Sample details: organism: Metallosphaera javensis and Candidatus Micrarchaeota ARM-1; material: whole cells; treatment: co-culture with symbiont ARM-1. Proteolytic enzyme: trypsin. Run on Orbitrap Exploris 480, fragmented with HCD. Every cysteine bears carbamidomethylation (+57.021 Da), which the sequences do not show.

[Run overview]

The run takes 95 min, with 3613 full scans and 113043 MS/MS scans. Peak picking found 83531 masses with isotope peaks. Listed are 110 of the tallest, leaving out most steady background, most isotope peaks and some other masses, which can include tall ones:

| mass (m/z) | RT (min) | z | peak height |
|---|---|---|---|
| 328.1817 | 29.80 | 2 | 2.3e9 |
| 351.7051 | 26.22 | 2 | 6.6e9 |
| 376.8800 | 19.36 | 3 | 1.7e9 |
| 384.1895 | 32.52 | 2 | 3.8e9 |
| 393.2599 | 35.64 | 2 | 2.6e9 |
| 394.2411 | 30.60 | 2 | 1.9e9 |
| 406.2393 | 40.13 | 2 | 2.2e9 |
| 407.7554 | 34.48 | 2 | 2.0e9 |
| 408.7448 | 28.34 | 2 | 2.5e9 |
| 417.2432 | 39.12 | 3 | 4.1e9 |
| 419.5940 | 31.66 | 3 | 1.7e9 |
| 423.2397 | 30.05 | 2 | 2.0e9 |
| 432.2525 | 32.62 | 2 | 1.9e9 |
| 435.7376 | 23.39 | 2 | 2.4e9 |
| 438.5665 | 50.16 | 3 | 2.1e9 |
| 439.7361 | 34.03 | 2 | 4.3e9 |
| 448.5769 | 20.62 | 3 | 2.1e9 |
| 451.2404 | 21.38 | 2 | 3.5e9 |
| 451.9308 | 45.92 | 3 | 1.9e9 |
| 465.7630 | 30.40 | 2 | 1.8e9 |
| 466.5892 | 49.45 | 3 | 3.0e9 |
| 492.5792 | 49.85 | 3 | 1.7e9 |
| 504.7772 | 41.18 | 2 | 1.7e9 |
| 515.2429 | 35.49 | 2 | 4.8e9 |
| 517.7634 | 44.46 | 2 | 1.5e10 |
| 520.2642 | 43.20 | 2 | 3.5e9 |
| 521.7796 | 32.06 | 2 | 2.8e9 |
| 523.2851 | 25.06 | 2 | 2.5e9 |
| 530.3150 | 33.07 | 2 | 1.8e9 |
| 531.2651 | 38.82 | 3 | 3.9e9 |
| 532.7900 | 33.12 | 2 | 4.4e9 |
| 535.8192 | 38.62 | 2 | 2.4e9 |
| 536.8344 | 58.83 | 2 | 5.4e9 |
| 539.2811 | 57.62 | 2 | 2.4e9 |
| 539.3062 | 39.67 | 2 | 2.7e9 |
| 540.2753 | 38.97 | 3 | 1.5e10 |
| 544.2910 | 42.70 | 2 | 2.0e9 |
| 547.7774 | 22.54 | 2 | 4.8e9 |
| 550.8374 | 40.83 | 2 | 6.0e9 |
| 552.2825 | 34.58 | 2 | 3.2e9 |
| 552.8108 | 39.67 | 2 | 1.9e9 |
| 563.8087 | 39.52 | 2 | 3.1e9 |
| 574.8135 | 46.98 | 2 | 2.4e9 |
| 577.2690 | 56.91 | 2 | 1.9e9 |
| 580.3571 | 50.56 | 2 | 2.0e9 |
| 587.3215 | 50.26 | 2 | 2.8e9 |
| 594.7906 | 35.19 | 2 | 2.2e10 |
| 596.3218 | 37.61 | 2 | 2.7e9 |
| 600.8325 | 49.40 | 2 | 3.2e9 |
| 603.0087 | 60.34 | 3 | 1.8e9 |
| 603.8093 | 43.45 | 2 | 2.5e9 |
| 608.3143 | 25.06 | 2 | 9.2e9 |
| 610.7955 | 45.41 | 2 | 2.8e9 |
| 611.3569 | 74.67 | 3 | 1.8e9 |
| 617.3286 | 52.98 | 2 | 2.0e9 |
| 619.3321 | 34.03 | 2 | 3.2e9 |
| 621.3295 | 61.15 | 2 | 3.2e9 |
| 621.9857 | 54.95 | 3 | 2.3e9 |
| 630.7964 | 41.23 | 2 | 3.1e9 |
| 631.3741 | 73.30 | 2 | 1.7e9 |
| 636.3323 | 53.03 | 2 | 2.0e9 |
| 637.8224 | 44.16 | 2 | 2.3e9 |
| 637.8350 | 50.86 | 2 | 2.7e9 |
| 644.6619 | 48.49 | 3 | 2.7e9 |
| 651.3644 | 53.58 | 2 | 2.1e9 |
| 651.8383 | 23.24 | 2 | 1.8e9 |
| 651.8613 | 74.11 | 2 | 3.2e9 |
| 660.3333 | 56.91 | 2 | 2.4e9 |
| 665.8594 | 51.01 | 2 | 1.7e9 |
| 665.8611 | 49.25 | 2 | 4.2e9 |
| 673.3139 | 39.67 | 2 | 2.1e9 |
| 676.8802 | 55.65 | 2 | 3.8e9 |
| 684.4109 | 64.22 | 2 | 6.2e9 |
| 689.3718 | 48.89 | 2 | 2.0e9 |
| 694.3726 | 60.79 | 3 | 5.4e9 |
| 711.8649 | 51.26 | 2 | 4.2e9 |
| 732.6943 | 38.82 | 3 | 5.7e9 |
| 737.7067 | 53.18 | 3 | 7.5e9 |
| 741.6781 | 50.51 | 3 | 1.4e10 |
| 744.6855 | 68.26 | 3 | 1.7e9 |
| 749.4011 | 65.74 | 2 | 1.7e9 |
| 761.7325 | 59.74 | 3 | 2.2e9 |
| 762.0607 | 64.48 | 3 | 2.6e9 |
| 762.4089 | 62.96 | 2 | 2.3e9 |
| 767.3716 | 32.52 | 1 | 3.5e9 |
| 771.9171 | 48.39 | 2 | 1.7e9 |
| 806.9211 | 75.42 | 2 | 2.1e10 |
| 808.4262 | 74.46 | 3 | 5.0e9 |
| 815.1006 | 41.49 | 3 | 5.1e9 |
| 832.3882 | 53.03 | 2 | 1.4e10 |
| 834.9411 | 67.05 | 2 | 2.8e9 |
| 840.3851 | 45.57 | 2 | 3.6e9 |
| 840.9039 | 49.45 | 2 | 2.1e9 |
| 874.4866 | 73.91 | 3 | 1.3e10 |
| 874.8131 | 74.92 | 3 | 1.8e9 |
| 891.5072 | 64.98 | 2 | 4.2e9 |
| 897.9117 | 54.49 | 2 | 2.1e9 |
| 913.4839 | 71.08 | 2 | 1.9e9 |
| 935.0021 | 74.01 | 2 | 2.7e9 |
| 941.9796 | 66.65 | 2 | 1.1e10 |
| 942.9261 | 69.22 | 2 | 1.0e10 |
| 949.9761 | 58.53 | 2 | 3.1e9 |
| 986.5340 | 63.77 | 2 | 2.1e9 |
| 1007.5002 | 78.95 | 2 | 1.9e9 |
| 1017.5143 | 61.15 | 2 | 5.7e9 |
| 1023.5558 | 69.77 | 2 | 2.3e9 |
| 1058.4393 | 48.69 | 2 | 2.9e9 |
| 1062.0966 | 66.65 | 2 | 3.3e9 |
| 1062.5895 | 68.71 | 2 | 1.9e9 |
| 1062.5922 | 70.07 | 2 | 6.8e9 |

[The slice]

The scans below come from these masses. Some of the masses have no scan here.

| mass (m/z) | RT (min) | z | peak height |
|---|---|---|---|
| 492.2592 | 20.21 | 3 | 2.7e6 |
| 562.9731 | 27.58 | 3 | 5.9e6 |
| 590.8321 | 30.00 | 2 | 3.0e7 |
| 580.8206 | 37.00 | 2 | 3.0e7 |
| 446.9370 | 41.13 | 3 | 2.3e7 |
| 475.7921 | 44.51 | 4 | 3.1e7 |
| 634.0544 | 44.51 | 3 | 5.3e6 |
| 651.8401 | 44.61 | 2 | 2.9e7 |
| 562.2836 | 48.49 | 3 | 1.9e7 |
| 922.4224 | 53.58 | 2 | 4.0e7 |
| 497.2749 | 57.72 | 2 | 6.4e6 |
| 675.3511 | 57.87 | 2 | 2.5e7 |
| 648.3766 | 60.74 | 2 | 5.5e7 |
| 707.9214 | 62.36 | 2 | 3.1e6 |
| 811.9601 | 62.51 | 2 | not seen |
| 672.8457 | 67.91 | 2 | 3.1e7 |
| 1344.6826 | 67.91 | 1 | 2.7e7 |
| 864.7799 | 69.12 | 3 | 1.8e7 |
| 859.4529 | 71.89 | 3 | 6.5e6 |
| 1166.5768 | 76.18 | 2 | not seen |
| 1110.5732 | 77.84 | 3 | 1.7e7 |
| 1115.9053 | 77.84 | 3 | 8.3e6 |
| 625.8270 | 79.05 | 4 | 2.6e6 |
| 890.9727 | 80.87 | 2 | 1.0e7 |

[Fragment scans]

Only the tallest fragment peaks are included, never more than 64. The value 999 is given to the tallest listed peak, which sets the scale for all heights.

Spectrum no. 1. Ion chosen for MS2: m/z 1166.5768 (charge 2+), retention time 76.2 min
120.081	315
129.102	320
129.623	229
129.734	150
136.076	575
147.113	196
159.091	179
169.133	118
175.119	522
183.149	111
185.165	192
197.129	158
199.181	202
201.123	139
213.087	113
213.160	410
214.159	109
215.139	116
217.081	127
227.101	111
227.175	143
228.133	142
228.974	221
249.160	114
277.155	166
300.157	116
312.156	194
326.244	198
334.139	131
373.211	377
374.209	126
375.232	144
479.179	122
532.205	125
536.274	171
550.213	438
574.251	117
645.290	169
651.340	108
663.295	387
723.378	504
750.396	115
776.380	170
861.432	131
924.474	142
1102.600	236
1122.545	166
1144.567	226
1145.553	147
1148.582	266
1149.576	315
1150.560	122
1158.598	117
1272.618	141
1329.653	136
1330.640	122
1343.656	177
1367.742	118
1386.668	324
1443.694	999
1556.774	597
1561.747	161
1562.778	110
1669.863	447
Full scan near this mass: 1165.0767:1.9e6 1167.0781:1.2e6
Proposed peptide: TDFDAIILGGGGAGYTTAFELSR (secure, 99%)
Labelled peaks:
y1 175.119
y3 375.232
y5 651.340
y8 924.474
y10 1144.567
y12 1272.618
y13 1329.653
y14 1386.668
y15 1443.694
y16 1556.774
y17 1669.863
b2 217.081
b4 479.179
b5 550.213
b6 663.295
b7 776.380
b5-H2O 532.205
b6-H2O 645.290
internal-II-CO 199.181
internal-LS 201.123
internal-II 227.175
internal-LGG 228.133
internal-DAI 300.157
internal-FDA 334.139
immonium F 120.081
immonium Y 136.076

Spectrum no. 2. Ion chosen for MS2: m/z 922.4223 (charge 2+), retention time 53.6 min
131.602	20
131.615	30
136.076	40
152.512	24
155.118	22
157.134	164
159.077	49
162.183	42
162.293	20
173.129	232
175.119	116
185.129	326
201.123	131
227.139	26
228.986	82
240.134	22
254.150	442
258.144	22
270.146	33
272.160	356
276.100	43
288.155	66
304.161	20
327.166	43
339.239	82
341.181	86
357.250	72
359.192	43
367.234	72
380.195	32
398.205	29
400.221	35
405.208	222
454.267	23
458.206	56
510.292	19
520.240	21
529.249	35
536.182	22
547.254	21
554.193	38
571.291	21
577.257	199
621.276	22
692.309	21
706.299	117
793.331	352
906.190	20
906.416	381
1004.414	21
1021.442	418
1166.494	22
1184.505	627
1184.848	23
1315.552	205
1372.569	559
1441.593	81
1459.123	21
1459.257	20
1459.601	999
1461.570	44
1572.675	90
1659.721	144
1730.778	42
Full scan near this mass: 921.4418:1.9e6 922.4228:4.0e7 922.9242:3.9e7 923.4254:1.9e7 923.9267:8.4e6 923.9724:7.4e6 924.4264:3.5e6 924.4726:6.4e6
Proposed peptide: unidentified

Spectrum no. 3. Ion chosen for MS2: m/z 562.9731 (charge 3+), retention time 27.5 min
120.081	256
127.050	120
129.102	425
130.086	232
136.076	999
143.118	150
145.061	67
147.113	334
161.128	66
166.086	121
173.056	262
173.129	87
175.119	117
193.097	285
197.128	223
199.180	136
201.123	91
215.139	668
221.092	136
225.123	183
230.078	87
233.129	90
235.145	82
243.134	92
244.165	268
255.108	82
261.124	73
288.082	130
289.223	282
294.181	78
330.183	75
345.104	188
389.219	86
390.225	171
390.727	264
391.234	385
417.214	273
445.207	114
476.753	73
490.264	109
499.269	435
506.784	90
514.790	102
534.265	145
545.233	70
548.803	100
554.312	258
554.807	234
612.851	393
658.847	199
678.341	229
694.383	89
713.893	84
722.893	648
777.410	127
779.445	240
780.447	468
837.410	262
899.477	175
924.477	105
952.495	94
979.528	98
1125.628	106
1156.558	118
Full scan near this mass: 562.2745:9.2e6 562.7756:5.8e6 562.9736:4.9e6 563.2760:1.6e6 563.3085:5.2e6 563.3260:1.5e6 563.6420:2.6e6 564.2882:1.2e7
Proposed peptide: ELGYVPPREELDK[+14.0157]K (probable, 85%)
Labelled peaks:
y1 147.113
y2 289.223
y8++ 514.790
y9 1125.628
y10++ 612.851
y11++ 694.383
y12++ 722.893
b2 243.134
y1-H2O 129.102
y1-NH3 130.086
y9-H2O++ 554.312
y9-NH3++ 554.807
y12-H2O++ 713.893
b2-H2O 225.123
b4-H2O 445.207
a2 215.139
internal-VPP 294.181
internal-GYVP 417.214
immonium Y 136.076

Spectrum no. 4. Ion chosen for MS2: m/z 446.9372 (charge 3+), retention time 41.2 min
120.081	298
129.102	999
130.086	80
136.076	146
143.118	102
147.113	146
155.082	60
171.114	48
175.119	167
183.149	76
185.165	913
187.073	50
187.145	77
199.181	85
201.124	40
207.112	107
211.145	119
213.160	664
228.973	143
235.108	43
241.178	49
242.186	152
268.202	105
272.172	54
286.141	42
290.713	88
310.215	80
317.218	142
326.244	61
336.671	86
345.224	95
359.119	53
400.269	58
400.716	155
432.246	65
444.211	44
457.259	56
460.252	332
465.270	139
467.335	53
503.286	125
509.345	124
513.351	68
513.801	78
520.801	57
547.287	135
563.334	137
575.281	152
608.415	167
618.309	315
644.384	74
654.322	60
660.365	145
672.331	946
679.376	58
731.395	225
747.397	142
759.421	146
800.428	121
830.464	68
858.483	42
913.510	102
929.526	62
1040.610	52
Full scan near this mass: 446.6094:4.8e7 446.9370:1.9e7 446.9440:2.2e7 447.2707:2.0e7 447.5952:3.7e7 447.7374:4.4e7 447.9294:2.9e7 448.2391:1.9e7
Proposed peptide: LGKPLVLDADGLK (secure, 99%)
Labelled peaks:
y1 147.113
y3 317.218
y4 432.246
y5 503.286
y6 618.309
y7 731.395
y8 830.464
y10 1040.610
y10++ 520.801
b2 171.114
b5 509.345
b6 608.415
y1-H2O 129.102
y1-NH3 130.086
y2-H2O 242.186
a2 143.118
Likely co-fragmented peptide: QAVIAVDMIKPR [z=3] - y1 175.119, y2 272.172, y3 400.269, y4 513.351, y6 759.421, y7 858.483, y8 929.526

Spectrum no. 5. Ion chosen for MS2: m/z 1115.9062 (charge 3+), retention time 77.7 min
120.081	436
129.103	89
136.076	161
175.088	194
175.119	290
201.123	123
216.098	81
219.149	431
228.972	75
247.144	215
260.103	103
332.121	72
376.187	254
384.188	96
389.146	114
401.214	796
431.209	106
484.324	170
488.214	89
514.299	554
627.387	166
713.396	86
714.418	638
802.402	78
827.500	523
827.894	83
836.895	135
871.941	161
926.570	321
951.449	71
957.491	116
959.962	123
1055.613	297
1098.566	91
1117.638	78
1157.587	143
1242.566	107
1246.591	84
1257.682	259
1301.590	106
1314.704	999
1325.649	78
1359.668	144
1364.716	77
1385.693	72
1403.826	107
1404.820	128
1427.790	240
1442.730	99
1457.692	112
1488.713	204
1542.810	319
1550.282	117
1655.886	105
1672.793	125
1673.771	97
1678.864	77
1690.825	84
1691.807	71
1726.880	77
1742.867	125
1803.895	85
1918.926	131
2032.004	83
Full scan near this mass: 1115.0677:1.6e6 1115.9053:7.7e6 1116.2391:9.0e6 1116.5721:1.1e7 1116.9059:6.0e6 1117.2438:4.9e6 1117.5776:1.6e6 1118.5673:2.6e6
Proposed peptide: FVSQGVNENRDIETTLDIGW[+15.9949]EVLSILPER (probable, 90%)
Labelled peaks:
y1 175.119
y3 401.214
y4 514.299
y5 627.387
y6 714.418
y7 827.500
y8 926.570
y9 1055.613
y10 1257.682
y11 1314.704
y12 1427.790
y13 1542.810
y14 1655.886
y23++ 1364.716
y25++ 1442.730
y27++ 1550.282
b2 247.144
b11 1246.591
b12 1359.668
b13 1488.713
b15 1690.825
b16 1803.895
b17 1918.926
b17++ 959.962
b18 2032.004
y3-NH3 384.188
b15-H2O 1672.793
b15-NH3 1673.771
b15-H2O++ 836.895
b17-NH3++ 951.449
a2 219.149
internal-LS 201.123
internal-SQ 216.098
internal-GW[+15.9949] 260.103
internal-GW[+15.9949]E 389.146
internal-DIGW[+15.9949] 488.214
immonium F 120.081

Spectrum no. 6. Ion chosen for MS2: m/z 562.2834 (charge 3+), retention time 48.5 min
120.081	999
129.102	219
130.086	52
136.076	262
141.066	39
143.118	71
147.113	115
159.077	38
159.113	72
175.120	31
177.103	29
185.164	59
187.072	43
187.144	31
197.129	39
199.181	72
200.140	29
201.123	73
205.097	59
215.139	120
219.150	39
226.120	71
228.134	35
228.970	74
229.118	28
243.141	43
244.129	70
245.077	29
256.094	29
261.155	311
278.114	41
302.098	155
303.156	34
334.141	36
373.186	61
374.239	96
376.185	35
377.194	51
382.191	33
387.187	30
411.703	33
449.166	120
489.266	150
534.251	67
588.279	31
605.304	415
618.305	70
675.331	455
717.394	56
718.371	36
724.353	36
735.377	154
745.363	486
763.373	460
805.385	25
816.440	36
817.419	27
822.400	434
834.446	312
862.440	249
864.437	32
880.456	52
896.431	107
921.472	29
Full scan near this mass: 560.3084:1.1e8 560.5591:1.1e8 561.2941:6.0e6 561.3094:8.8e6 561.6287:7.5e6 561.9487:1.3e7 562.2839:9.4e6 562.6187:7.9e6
Proposed peptide: RYGLDASVFGEDINK picked at isotope +1 (secure, 99%)
Labelled peaks:
y1 147.113
y2 261.155
y3 374.239
y4 489.266
y5 618.305
y6 675.331
y7 822.400
y7++ 411.703
y8 921.472
b3 377.194
b5 605.304
b5++ 303.156
b7 763.373
b7++ 382.191
b8 862.440
y1-H2O 129.102
y1-NH3 130.086
y2-NH3 244.129
b5-NH3 588.279
b7-H2O 745.363
b7-H2O++ 373.186
a7 735.377
a8 834.446
internal-AS-H2O 141.066
internal-AS 159.077
internal-FG-CO 177.103
internal-DA 187.072
internal-IN-CO 200.140
internal-LD-CO 201.123
internal-FG 205.097
internal-IN 228.134
internal-LD 229.118
internal-ED 245.077
internal-GED 302.098
internal-FGE 334.141
internal-LDAS 387.187
internal-FGED 449.166
immonium F 120.081
immonium Y 136.076

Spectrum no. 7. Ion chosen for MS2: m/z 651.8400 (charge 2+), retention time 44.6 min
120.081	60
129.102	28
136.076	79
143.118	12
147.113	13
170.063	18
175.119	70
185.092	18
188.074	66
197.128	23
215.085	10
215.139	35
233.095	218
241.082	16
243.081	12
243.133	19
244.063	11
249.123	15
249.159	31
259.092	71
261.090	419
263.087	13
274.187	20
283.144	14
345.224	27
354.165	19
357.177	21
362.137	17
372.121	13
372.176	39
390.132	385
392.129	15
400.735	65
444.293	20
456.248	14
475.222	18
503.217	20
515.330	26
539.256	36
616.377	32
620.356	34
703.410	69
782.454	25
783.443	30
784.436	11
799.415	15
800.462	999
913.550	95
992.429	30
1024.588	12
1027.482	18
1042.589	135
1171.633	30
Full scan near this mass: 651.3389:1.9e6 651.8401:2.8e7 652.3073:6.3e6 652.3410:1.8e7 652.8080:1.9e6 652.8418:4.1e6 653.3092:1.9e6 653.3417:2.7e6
Proposed peptide: MEELPSTAVGIR (secure, 99%)
Labelled peaks:
y1 175.119
y3 345.224
y4 444.293
y5 515.330
y6 616.377
y7 703.410
y8 800.462
y8++ 400.735
y9 913.550
y10 1042.589
y11 1171.633
b2 261.090
b3 390.132
b4 503.217
y8-H2O 782.454
y8-NH3 783.443
y10-H2O 1024.588
b2-H2O 243.081
b3-H2O 372.121
a2 233.095
a3 362.137
a4 475.222
internal-PS 185.092
internal-EL-CO 215.139
internal-EE-H2O 241.082
internal-EL 243.133
internal-EE 259.092
internal-EEL-H2O 354.165
internal-PSTA 357.177
internal-EEL 372.176
internal-PSTAV 456.248

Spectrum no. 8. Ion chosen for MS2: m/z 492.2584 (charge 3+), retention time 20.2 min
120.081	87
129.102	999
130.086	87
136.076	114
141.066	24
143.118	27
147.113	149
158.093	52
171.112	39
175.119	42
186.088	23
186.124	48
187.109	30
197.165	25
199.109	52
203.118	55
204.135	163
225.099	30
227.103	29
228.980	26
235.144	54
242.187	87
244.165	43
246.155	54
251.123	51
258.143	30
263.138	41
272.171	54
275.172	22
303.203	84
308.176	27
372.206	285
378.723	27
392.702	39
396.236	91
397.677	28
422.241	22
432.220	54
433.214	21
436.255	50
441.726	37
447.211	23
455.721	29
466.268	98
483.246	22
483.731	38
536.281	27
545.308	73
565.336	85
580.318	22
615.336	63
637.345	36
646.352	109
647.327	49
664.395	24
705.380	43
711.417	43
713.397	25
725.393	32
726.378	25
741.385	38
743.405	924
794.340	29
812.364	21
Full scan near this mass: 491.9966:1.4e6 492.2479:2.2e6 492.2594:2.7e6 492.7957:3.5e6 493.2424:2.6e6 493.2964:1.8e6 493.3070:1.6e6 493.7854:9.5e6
Proposed peptide: RPAAPSGTAQNFGAK picked at isotope +2 (probable, 85%)
Labelled peaks:
y1 147.113
y3 275.172
y4 422.241
y5 536.281
b4 396.236
b6 580.318
b7 637.345
y1-H2O 129.102
y1-NH3 130.086
y3-NH3 258.143
b3-NH3 308.176
immonium F 120.081

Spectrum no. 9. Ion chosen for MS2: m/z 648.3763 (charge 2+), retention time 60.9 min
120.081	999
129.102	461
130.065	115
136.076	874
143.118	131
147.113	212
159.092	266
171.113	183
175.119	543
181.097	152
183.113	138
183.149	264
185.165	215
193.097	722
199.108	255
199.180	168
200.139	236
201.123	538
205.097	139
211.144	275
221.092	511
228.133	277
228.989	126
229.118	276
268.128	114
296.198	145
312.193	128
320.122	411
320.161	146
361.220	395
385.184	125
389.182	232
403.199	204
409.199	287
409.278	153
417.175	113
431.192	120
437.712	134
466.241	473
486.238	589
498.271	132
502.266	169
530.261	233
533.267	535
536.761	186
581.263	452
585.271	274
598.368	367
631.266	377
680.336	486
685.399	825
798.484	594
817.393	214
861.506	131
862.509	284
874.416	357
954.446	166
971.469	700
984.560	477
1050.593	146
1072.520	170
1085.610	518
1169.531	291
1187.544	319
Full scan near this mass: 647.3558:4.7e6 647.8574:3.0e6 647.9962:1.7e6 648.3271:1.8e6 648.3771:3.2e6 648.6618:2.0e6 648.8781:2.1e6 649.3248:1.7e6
Proposed peptide: LPTWLSPVQVR (secure, 99%)
Labelled peaks:
y1 175.119
y5 598.368
y6 685.399
y7 798.484
y8 984.560
y9 1085.610
b2 211.144
b3 312.193
b4 498.271
a2 183.149
immonium W 159.092

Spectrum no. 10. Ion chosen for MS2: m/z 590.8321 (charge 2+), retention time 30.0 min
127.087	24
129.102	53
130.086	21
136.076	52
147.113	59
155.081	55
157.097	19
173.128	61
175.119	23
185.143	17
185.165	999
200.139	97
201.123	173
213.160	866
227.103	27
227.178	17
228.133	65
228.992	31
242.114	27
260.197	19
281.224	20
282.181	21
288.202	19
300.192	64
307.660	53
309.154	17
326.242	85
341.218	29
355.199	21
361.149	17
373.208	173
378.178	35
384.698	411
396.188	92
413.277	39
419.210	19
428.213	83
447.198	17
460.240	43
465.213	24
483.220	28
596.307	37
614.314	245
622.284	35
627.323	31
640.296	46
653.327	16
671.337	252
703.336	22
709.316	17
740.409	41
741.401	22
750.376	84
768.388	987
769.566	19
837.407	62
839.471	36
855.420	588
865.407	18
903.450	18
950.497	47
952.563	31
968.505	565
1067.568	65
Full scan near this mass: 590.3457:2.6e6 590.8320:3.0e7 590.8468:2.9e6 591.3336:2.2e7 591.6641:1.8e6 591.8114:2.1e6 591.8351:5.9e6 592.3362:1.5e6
Proposed peptide: IVISPGPGSPEK (secure, 99%)
Labelled peaks:
y1 147.113
y3 373.208
y4 460.240
y6 614.314
y6++ 307.660
y7 671.337
y8 768.388
y8++ 384.698
y9 855.420
y9++ 428.213
y10 968.505
y11 1067.568
b2 213.160
b3 326.242
b4 413.277
y1-H2O 129.102
y1-NH3 130.086
y3-H2O 355.199
y6-H2O 596.307
y7-H2O 653.327
y8-H2O 750.376
y9-H2O 837.407
y9-H2O++ 419.210
y10-H2O 950.497
a2 185.165
internal-PG-CO 127.087
internal-PG 155.081
internal-IS-CO 173.128
internal-IS 201.123
internal-PE 227.103
internal-SPG 242.114
internal-VIS-H2O 282.181
internal-VIS 300.192
internal-PGPG 309.154
internal-PGPGS 396.188

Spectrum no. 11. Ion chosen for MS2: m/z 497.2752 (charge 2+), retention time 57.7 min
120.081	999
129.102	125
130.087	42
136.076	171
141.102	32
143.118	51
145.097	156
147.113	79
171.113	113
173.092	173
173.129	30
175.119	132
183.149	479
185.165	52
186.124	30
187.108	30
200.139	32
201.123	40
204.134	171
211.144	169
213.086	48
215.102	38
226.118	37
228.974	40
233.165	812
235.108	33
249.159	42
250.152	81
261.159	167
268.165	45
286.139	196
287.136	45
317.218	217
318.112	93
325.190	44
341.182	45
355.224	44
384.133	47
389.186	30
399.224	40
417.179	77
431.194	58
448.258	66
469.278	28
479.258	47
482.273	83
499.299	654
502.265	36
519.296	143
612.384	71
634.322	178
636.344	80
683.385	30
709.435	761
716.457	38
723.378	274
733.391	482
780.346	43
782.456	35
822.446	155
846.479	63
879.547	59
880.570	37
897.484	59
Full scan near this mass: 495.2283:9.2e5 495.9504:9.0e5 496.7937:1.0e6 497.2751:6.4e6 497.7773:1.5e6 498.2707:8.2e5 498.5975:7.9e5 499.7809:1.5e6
Proposed peptide: FIVDAMLGK (secure, 99%)
Labelled peaks:
y1 147.113
y2 204.134
y3 317.218
y4 448.258
y5 519.296
y6 634.322
y7 733.391
y8 846.479
b2 261.159
y1-H2O 129.102
y1-NH3 130.087
y2-H2O 186.124
y2-NH3 187.108
y5-NH3 502.265
a2 233.165
internal-VDA 286.139
internal-DAM 318.112
internal-IVDA 399.224
internal-VDAM 417.179
internal-DAML 431.194
immonium F 120.081

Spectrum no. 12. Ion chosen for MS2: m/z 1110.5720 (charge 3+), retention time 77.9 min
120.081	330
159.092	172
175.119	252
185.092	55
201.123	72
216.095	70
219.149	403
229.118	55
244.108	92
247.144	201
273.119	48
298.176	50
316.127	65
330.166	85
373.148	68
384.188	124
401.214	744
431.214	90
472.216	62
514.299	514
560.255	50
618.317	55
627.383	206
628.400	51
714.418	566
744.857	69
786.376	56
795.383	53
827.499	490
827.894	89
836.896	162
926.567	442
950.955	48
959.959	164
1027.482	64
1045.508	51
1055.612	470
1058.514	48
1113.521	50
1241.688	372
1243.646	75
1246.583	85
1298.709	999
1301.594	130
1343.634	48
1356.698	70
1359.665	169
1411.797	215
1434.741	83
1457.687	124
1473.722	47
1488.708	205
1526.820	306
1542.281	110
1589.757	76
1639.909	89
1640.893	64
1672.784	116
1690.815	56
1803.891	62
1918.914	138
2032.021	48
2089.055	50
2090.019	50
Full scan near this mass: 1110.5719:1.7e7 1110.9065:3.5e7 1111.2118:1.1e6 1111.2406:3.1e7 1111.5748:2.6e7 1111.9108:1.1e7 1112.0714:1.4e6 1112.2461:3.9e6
Relative to scan 5, the neutral mass is about 16.00 Da lighter. The peaks in common include that scan's y1, y3, y4, y5, y6, y7, y8 and y9. Shifted by that mass: that scan's y10 to 1241.688, y11 to 1298.709, y12 to 1411.797, y13 to 1526.820, y14 to 1639.909.
Proposed peptide: FVSQGVNENRDIETTLDIGWEVLSILPER (secure, 99%)
Labelled peaks:
y1 175.119
y3 401.214
y4 514.299
y5 627.383
y6 714.418
y7 827.499
y8 926.567
y9 1055.612
y10 1241.688
y11 1298.709
y12 1411.797
y13 1526.820
y14 1639.909
y23++ 1356.698
y25++ 1434.741
y27++ 1542.281
b2 247.144
b11 1246.583
b12 1359.665
b13 1488.708
b13++ 744.857
b14 1589.757
b14++ 795.383
b15 1690.815
b16 1803.891
b17 1918.914
b17++ 959.959
y3-NH3 384.188
b14-H2O++ 786.376
b15-H2O 1672.784
b15-H2O++ 836.896
b17-H2O++ 950.955
a2 219.149
internal-LS 201.123
internal-DI 229.118
internal-GW 244.108
internal-SQG 273.119
internal-WE 316.127
internal-TLD 330.166
internal-GWE 373.148
internal-TTLD 431.214
internal-DIGW 472.216
immonium F 120.081
immonium W 159.092

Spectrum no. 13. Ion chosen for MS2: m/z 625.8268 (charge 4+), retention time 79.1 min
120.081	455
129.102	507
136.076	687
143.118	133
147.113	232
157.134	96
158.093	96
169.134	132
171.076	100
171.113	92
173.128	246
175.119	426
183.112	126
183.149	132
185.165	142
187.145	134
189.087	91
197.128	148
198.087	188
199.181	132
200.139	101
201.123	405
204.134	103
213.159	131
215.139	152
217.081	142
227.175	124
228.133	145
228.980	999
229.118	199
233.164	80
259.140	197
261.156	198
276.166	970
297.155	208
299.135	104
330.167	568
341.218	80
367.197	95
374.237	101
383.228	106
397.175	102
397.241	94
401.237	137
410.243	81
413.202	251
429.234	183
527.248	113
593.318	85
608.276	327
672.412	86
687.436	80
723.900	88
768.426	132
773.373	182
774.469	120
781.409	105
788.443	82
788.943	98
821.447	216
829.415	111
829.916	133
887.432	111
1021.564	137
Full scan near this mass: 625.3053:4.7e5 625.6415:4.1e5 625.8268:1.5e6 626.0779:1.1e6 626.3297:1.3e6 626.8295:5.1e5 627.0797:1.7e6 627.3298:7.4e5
Proposed peptide: unknown

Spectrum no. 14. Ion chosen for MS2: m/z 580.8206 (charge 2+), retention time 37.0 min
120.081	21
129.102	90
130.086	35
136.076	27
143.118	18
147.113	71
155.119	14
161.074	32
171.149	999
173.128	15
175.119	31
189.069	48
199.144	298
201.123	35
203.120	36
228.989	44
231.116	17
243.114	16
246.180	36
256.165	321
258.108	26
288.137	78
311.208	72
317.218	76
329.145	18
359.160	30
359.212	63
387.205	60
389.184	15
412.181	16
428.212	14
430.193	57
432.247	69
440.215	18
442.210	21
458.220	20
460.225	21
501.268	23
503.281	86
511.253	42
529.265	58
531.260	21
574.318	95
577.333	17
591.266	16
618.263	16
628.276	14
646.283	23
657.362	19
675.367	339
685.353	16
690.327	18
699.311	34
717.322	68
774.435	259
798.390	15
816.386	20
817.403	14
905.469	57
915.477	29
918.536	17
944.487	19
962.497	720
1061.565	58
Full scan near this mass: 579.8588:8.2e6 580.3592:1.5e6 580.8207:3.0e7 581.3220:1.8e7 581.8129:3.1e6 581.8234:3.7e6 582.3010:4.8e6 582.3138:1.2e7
Proposed peptide: VVGMVTAADAVK (secure, 99%)
Labelled peaks:
y1 147.113
y2 246.180
y3 317.218
y4 432.247
y5 503.281
y6 574.318
y7 675.367
y8 774.435
y9 905.469
y10 962.497
y11 1061.565
b2 199.144
b3 256.165
b4 387.205
y1-H2O 129.102
y1-NH3 130.086
y7-H2O 657.362
y10-H2O 944.487
a2 171.149
a4 359.212
internal-GM-CO 161.074
internal-VT-CO 173.128
internal-GM 189.069
internal-VT 201.123
internal-MV-CO 203.120
internal-MV 231.116
internal-AAD 258.108
internal-VGM 288.137
internal-AADA 329.145
internal-GMVT 389.184

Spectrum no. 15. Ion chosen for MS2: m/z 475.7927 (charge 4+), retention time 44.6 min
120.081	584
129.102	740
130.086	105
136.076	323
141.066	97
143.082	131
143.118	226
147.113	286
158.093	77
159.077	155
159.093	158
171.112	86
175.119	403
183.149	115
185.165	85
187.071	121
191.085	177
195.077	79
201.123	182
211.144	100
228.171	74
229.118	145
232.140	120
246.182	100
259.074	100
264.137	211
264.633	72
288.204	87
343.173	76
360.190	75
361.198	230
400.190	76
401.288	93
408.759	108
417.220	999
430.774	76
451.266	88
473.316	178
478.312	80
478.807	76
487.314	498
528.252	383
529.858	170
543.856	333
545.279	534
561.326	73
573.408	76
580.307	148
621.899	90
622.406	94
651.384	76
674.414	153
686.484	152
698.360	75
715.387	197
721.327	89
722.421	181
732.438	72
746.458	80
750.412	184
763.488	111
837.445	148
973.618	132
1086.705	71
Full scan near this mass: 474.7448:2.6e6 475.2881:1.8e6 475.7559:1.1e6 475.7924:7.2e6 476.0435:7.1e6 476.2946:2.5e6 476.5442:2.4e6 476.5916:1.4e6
Proposed peptide: KVIAIHTPLLVGLQGGQR (secure, 99%)
Labelled peaks:
y1 175.119
y4 417.220
y5 545.279
y7 715.387
b2 228.171
b7 763.488
b8++ 430.774
b9 973.618
b9++ 487.314
b10 1086.705
b10++ 543.856
b12++ 621.899
y1-NH3 158.093
y3-NH3 343.173
y4-NH3 400.190
y5-NH3 528.252
y5-NH3++ 264.633
y7-NH3 698.360
b2-NH3 211.144
b7-NH3 746.458
b9-H2O++ 478.312
internal-GL-CO 143.118
internal-GL 171.112
b12++ isotope 622.406

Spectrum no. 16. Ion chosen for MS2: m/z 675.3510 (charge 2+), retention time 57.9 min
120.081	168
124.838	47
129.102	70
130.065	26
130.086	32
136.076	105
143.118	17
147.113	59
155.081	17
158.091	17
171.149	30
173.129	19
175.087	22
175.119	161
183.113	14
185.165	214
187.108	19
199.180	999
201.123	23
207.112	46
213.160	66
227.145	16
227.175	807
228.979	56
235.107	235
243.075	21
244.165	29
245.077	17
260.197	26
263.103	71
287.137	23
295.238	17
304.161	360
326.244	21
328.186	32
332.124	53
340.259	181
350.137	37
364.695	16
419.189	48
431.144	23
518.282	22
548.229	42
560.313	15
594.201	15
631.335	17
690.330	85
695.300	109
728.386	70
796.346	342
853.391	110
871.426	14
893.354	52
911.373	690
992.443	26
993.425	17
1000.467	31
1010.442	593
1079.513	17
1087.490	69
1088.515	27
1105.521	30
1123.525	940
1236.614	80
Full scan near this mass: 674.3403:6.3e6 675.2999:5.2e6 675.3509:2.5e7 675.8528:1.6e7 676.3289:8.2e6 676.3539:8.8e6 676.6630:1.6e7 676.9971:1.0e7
Proposed peptide: IILVDTFEDER (secure, 99%)
Labelled peaks:
y1 175.119
y2 304.161
y3 419.189
y4 548.229
y5 695.300
y6 796.346
y7 911.373
y8 1010.442
y9 1123.525
y10 1236.614
b2 227.175
b3 340.259
y1-NH3 158.091
y2-NH3 287.137
y7-H2O 893.354
y9-H2O 1105.521
a2 199.180
internal-LV-CO 185.165
internal-LV 213.160
internal-ED 245.077
internal-ILV 326.244
internal-LVD 328.186
immonium F 120.081

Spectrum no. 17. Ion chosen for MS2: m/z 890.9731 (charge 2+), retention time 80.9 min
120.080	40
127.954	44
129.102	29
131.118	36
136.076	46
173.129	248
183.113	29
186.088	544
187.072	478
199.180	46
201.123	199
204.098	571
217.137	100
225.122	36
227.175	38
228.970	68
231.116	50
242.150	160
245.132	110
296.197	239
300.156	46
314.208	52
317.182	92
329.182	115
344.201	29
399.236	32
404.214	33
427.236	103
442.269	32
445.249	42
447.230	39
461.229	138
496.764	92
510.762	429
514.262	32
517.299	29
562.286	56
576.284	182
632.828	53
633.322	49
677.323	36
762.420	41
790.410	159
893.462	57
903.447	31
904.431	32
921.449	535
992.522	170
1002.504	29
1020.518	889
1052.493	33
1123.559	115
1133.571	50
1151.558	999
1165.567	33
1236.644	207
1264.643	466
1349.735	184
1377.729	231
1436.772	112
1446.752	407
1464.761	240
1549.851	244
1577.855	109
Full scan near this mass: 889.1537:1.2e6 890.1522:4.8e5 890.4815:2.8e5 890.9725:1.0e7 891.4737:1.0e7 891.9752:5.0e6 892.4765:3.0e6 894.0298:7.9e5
Proposed peptide: ELRDYLMVMLLSIQG (secure, 99%)
Labelled peaks:
y2 204.098
y3 317.182
y4 404.214
y5 517.299
b3 399.236
b4 514.262
b5 677.323
b6 790.410
b7 921.449
b7++ 461.229
b8 1020.518
b8++ 510.762
b9 1151.558
b9++ 576.284
b10 1264.643
b10++ 632.828
b11 1377.729
b12 1464.761
b13 1577.855
y2-H2O 186.088
y2-NH3 187.072
y3-NH3 300.156
b2-H2O 225.122
b7-H2O 903.447
b7-NH3 904.431
b8-H2O 1002.504
b12-H2O 1446.752
a6 762.420
a8 992.522
a9 1123.559
a10 1236.644
a11 1349.735
a12 1436.772
a13 1549.851
internal-LS-CO 173.129
internal-LS-H2O 183.113
internal-LL-CO 199.180
internal-LS 201.123
internal-LM-CO 217.137
internal-LL 227.175
internal-MV 231.116
internal-IQ 242.150
internal-LM 245.132
internal-LLS-H2O 296.197
internal-LLS 314.208
internal-SIQ 329.182
internal-LMV 344.201
internal-LSIQ 442.269
internal-MLLS 445.249
immonium Y 136.076

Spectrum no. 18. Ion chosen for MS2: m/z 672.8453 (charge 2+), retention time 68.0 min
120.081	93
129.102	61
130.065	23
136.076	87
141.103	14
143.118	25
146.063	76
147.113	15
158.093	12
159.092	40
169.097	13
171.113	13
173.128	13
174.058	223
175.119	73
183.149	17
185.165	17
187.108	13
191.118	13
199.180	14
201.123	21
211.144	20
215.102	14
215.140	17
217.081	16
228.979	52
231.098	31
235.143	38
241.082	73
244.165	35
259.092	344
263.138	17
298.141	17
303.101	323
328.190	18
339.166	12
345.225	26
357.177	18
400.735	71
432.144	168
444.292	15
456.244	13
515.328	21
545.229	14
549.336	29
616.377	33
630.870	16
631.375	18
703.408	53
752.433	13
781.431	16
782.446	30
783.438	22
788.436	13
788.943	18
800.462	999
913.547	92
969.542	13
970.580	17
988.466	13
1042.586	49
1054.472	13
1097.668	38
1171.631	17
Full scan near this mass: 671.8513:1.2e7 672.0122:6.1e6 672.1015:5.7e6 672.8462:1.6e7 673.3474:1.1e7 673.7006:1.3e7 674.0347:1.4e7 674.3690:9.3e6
Compared with scan 7, this peptide measures about 42.01 Da heavier. Shared peaks include scan 7's y5, y6, y7, y8, y8++, y9, y10 and y11. Shifted by that mass: that scan's b2 to 303.101, b3 to 432.144, b4 to 545.229.
Proposed peptide: [+42.0106]-MEELPSTAVGIR (secure, 99%)
Labelled peaks:
y1 175.119
y3 345.225
y4 444.292
y5 515.328
y6 616.377
y7 703.408
y8 800.462
y8++ 400.735
y9 913.547
y10 1042.586
y11 1171.631
b1 174.058
b2 303.101
b3 432.144
b4 545.229
y1-NH3 158.093
y8-H2O 782.446
y8-NH3 783.438
a1 146.063
internal-AV-CO 143.118
internal-AV 171.113
internal-LP-CO 183.149
internal-LP 211.144
internal-EE-CO 231.098
internal-EE-H2O 241.082
internal-EE 259.092
internal-PSTA 357.177
internal-PSTAV 456.244

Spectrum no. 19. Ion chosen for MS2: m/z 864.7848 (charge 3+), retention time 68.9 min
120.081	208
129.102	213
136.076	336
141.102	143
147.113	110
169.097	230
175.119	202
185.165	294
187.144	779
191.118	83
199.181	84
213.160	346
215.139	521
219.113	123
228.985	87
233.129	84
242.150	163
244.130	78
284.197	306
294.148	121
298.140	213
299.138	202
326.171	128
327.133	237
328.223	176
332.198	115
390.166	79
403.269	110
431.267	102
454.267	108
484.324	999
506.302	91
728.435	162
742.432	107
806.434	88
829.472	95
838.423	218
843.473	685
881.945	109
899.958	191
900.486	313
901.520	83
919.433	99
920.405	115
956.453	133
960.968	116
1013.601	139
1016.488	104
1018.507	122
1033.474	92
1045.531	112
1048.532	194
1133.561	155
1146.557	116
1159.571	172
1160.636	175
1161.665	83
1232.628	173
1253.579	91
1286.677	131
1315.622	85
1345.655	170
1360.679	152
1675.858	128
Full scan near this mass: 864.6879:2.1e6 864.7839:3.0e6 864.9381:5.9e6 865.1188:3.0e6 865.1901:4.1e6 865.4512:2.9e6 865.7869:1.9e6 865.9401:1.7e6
Proposed peptide: LVAFLQGTSPYESSADAIHVLVM[+15.9949]K (probable, 90%)
Labelled peaks:
y1 147.113
y2 294.148
y4 506.302
y6 742.432
y12 1286.677
y15 1675.858
y15++ 838.423
y16++ 881.945
y18++ 960.968
b2 213.160
b3 284.197
b4 431.267
y1-H2O 129.102
y19-NH3++ 1016.488
y21-NH3++ 1146.557
b9-NH3 900.486
a2 185.165
a4 403.269
internal-AFL 332.198
internal-PYE 390.166
immonium F 120.081
immonium Y 136.076

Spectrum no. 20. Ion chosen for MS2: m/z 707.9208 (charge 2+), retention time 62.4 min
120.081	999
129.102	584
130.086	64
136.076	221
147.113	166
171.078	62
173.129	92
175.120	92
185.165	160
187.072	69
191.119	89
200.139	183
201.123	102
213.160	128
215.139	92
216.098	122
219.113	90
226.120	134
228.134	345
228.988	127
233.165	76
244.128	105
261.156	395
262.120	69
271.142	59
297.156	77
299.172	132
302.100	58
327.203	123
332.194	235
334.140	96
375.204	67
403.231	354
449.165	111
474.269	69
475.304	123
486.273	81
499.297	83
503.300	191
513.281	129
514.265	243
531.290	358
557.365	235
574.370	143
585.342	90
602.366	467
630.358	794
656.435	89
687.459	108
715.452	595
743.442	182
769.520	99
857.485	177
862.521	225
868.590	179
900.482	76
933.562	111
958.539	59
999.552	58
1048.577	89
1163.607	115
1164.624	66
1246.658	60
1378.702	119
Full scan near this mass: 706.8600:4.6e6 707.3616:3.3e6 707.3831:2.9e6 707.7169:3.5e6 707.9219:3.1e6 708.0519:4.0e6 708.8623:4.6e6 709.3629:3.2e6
Proposed peptide: AGMTSVVLVPTVIK (probable, 90%)
Labelled peaks:
y1 147.113
y5 557.365
y6 656.435
y7 769.520
y8 868.590
y1-H2O 129.102
y1-NH3 130.086

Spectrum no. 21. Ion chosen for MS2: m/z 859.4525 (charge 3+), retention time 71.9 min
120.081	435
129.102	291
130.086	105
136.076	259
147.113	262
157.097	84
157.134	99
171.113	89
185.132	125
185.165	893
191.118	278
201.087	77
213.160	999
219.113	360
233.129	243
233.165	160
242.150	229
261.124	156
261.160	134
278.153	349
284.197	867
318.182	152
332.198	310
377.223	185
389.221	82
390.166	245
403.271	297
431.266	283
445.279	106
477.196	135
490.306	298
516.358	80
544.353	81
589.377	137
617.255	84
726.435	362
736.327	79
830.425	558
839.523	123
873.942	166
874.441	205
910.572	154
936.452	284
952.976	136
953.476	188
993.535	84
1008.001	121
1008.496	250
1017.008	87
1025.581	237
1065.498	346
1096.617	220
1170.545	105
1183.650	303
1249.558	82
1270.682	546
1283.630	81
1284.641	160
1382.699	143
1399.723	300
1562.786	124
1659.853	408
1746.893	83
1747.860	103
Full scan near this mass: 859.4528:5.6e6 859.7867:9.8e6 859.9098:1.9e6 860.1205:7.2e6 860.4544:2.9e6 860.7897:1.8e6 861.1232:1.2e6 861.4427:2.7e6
Against scan 19, the neutral mass is about 16.00 Da lighter. The peaks in common include scan 19's b2, b3, b4 and y1. Moved by the same mass: scan 19's y2 to 278.153, y4 to 490.306, y6 to 726.435, y12 to 1270.682, y15 to 1659.853.
Proposed peptide: LVAFLQGTSPYESSADAIHVLVMK (secure, 99%)
Labelled peaks:
y1 147.113
y2 278.153
y3 377.223
y4 490.306
y5 589.377
y6 726.435
y7 839.523
y9 1025.581
y10 1096.617
y11 1183.650
y12 1270.682
y13 1399.723
y14 1562.786
y15 1659.853
y15++ 830.425
y16 1746.893
y16++ 873.942
y18++ 952.976
y19++ 1017.008
b2 213.160
b3 284.197
b4 431.266
b5 544.353
y1-H2O 129.102
y1-NH3 130.086
y2-NH3 261.124
y13-NH3 1382.699
y19-H2O++ 1008.001
y19-NH3++ 1008.496
a2 185.165
a4 403.271
a5 516.358
internal-VA 171.113
internal-AF-CO 191.118
internal-AF 219.113
internal-FL-CO 233.165
internal-LQ 242.150
internal-FL 261.160
internal-VAF 318.182
internal-AFL 332.198
internal-FLQ 389.221
internal-PYE 390.166
internal-SPYE 477.196
immonium F 120.081
immonium Y 136.076
y16++ isotope 874.441
y18++ isotope 953.476

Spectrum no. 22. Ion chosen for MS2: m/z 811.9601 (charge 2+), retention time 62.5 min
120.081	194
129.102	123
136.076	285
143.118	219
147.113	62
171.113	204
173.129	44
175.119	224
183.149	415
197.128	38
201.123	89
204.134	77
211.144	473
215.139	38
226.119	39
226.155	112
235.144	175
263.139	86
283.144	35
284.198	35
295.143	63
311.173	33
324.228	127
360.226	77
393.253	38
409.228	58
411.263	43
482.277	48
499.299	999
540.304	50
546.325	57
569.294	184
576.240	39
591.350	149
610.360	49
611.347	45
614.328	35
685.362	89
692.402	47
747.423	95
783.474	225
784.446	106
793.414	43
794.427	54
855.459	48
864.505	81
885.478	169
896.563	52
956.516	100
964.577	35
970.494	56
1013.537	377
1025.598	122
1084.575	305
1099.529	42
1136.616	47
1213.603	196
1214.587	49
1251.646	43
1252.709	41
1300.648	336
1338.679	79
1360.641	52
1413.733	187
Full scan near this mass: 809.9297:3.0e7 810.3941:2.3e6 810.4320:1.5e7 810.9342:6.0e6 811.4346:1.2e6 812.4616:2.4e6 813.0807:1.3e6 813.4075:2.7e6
Proposed peptide: AVAENIELPPTILSR (probable, 90%)
Labelled peaks:
y1 175.119
y7 783.474
y8 896.563
y9 1025.598
b2 171.113
a2 143.118

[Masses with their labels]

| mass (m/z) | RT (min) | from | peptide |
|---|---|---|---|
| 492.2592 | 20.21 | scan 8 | RPAAPSGTAQNFGAK picked at isotope +2 |
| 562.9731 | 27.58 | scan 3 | ELGYVPPREELDK[+14.0157]K |
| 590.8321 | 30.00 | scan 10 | IVISPGPGSPEK |
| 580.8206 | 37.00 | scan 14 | VVGMVTAADAVK |
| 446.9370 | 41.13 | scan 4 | LGKPLVLDADGLK |
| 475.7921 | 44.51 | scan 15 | KVIAIHTPLLVGLQGGQR |
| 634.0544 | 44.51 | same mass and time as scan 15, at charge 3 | KVIAIHTPLLVGLQGGQR |
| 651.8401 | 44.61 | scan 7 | MEELPSTAVGIR |
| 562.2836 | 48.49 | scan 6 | RYGLDASVFGEDINK picked at isotope +1 |
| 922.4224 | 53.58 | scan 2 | no label |
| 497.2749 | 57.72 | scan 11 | FIVDAMLGK |
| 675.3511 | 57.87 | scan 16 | IILVDTFEDER |
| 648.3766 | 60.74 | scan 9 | LPTWLSPVQVR |
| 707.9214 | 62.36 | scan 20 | AGMTSVVLVPTVIK |
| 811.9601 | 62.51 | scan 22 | AVAENIELPPTILSR |
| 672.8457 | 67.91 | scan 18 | [+42.0106]-MEELPSTAVGIR |
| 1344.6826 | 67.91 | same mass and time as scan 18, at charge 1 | [+42.0106]-MEELPSTAVGIR |
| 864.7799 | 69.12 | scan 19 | LVAFLQGTSPYESSADAIHVLVM[+15.9949]K |
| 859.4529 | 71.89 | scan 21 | LVAFLQGTSPYESSADAIHVLVMK |
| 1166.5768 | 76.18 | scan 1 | TDFDAIILGGGGAGYTTAFELSR |
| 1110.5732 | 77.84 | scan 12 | FVSQGVNENRDIETTLDIGWEVLSILPER |
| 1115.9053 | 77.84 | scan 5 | FVSQGVNENRDIETTLDIGW[+15.9949]EVLSILPER |
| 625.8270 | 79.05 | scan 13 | no label |
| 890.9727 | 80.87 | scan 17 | ELRDYLMVMLLSIQG |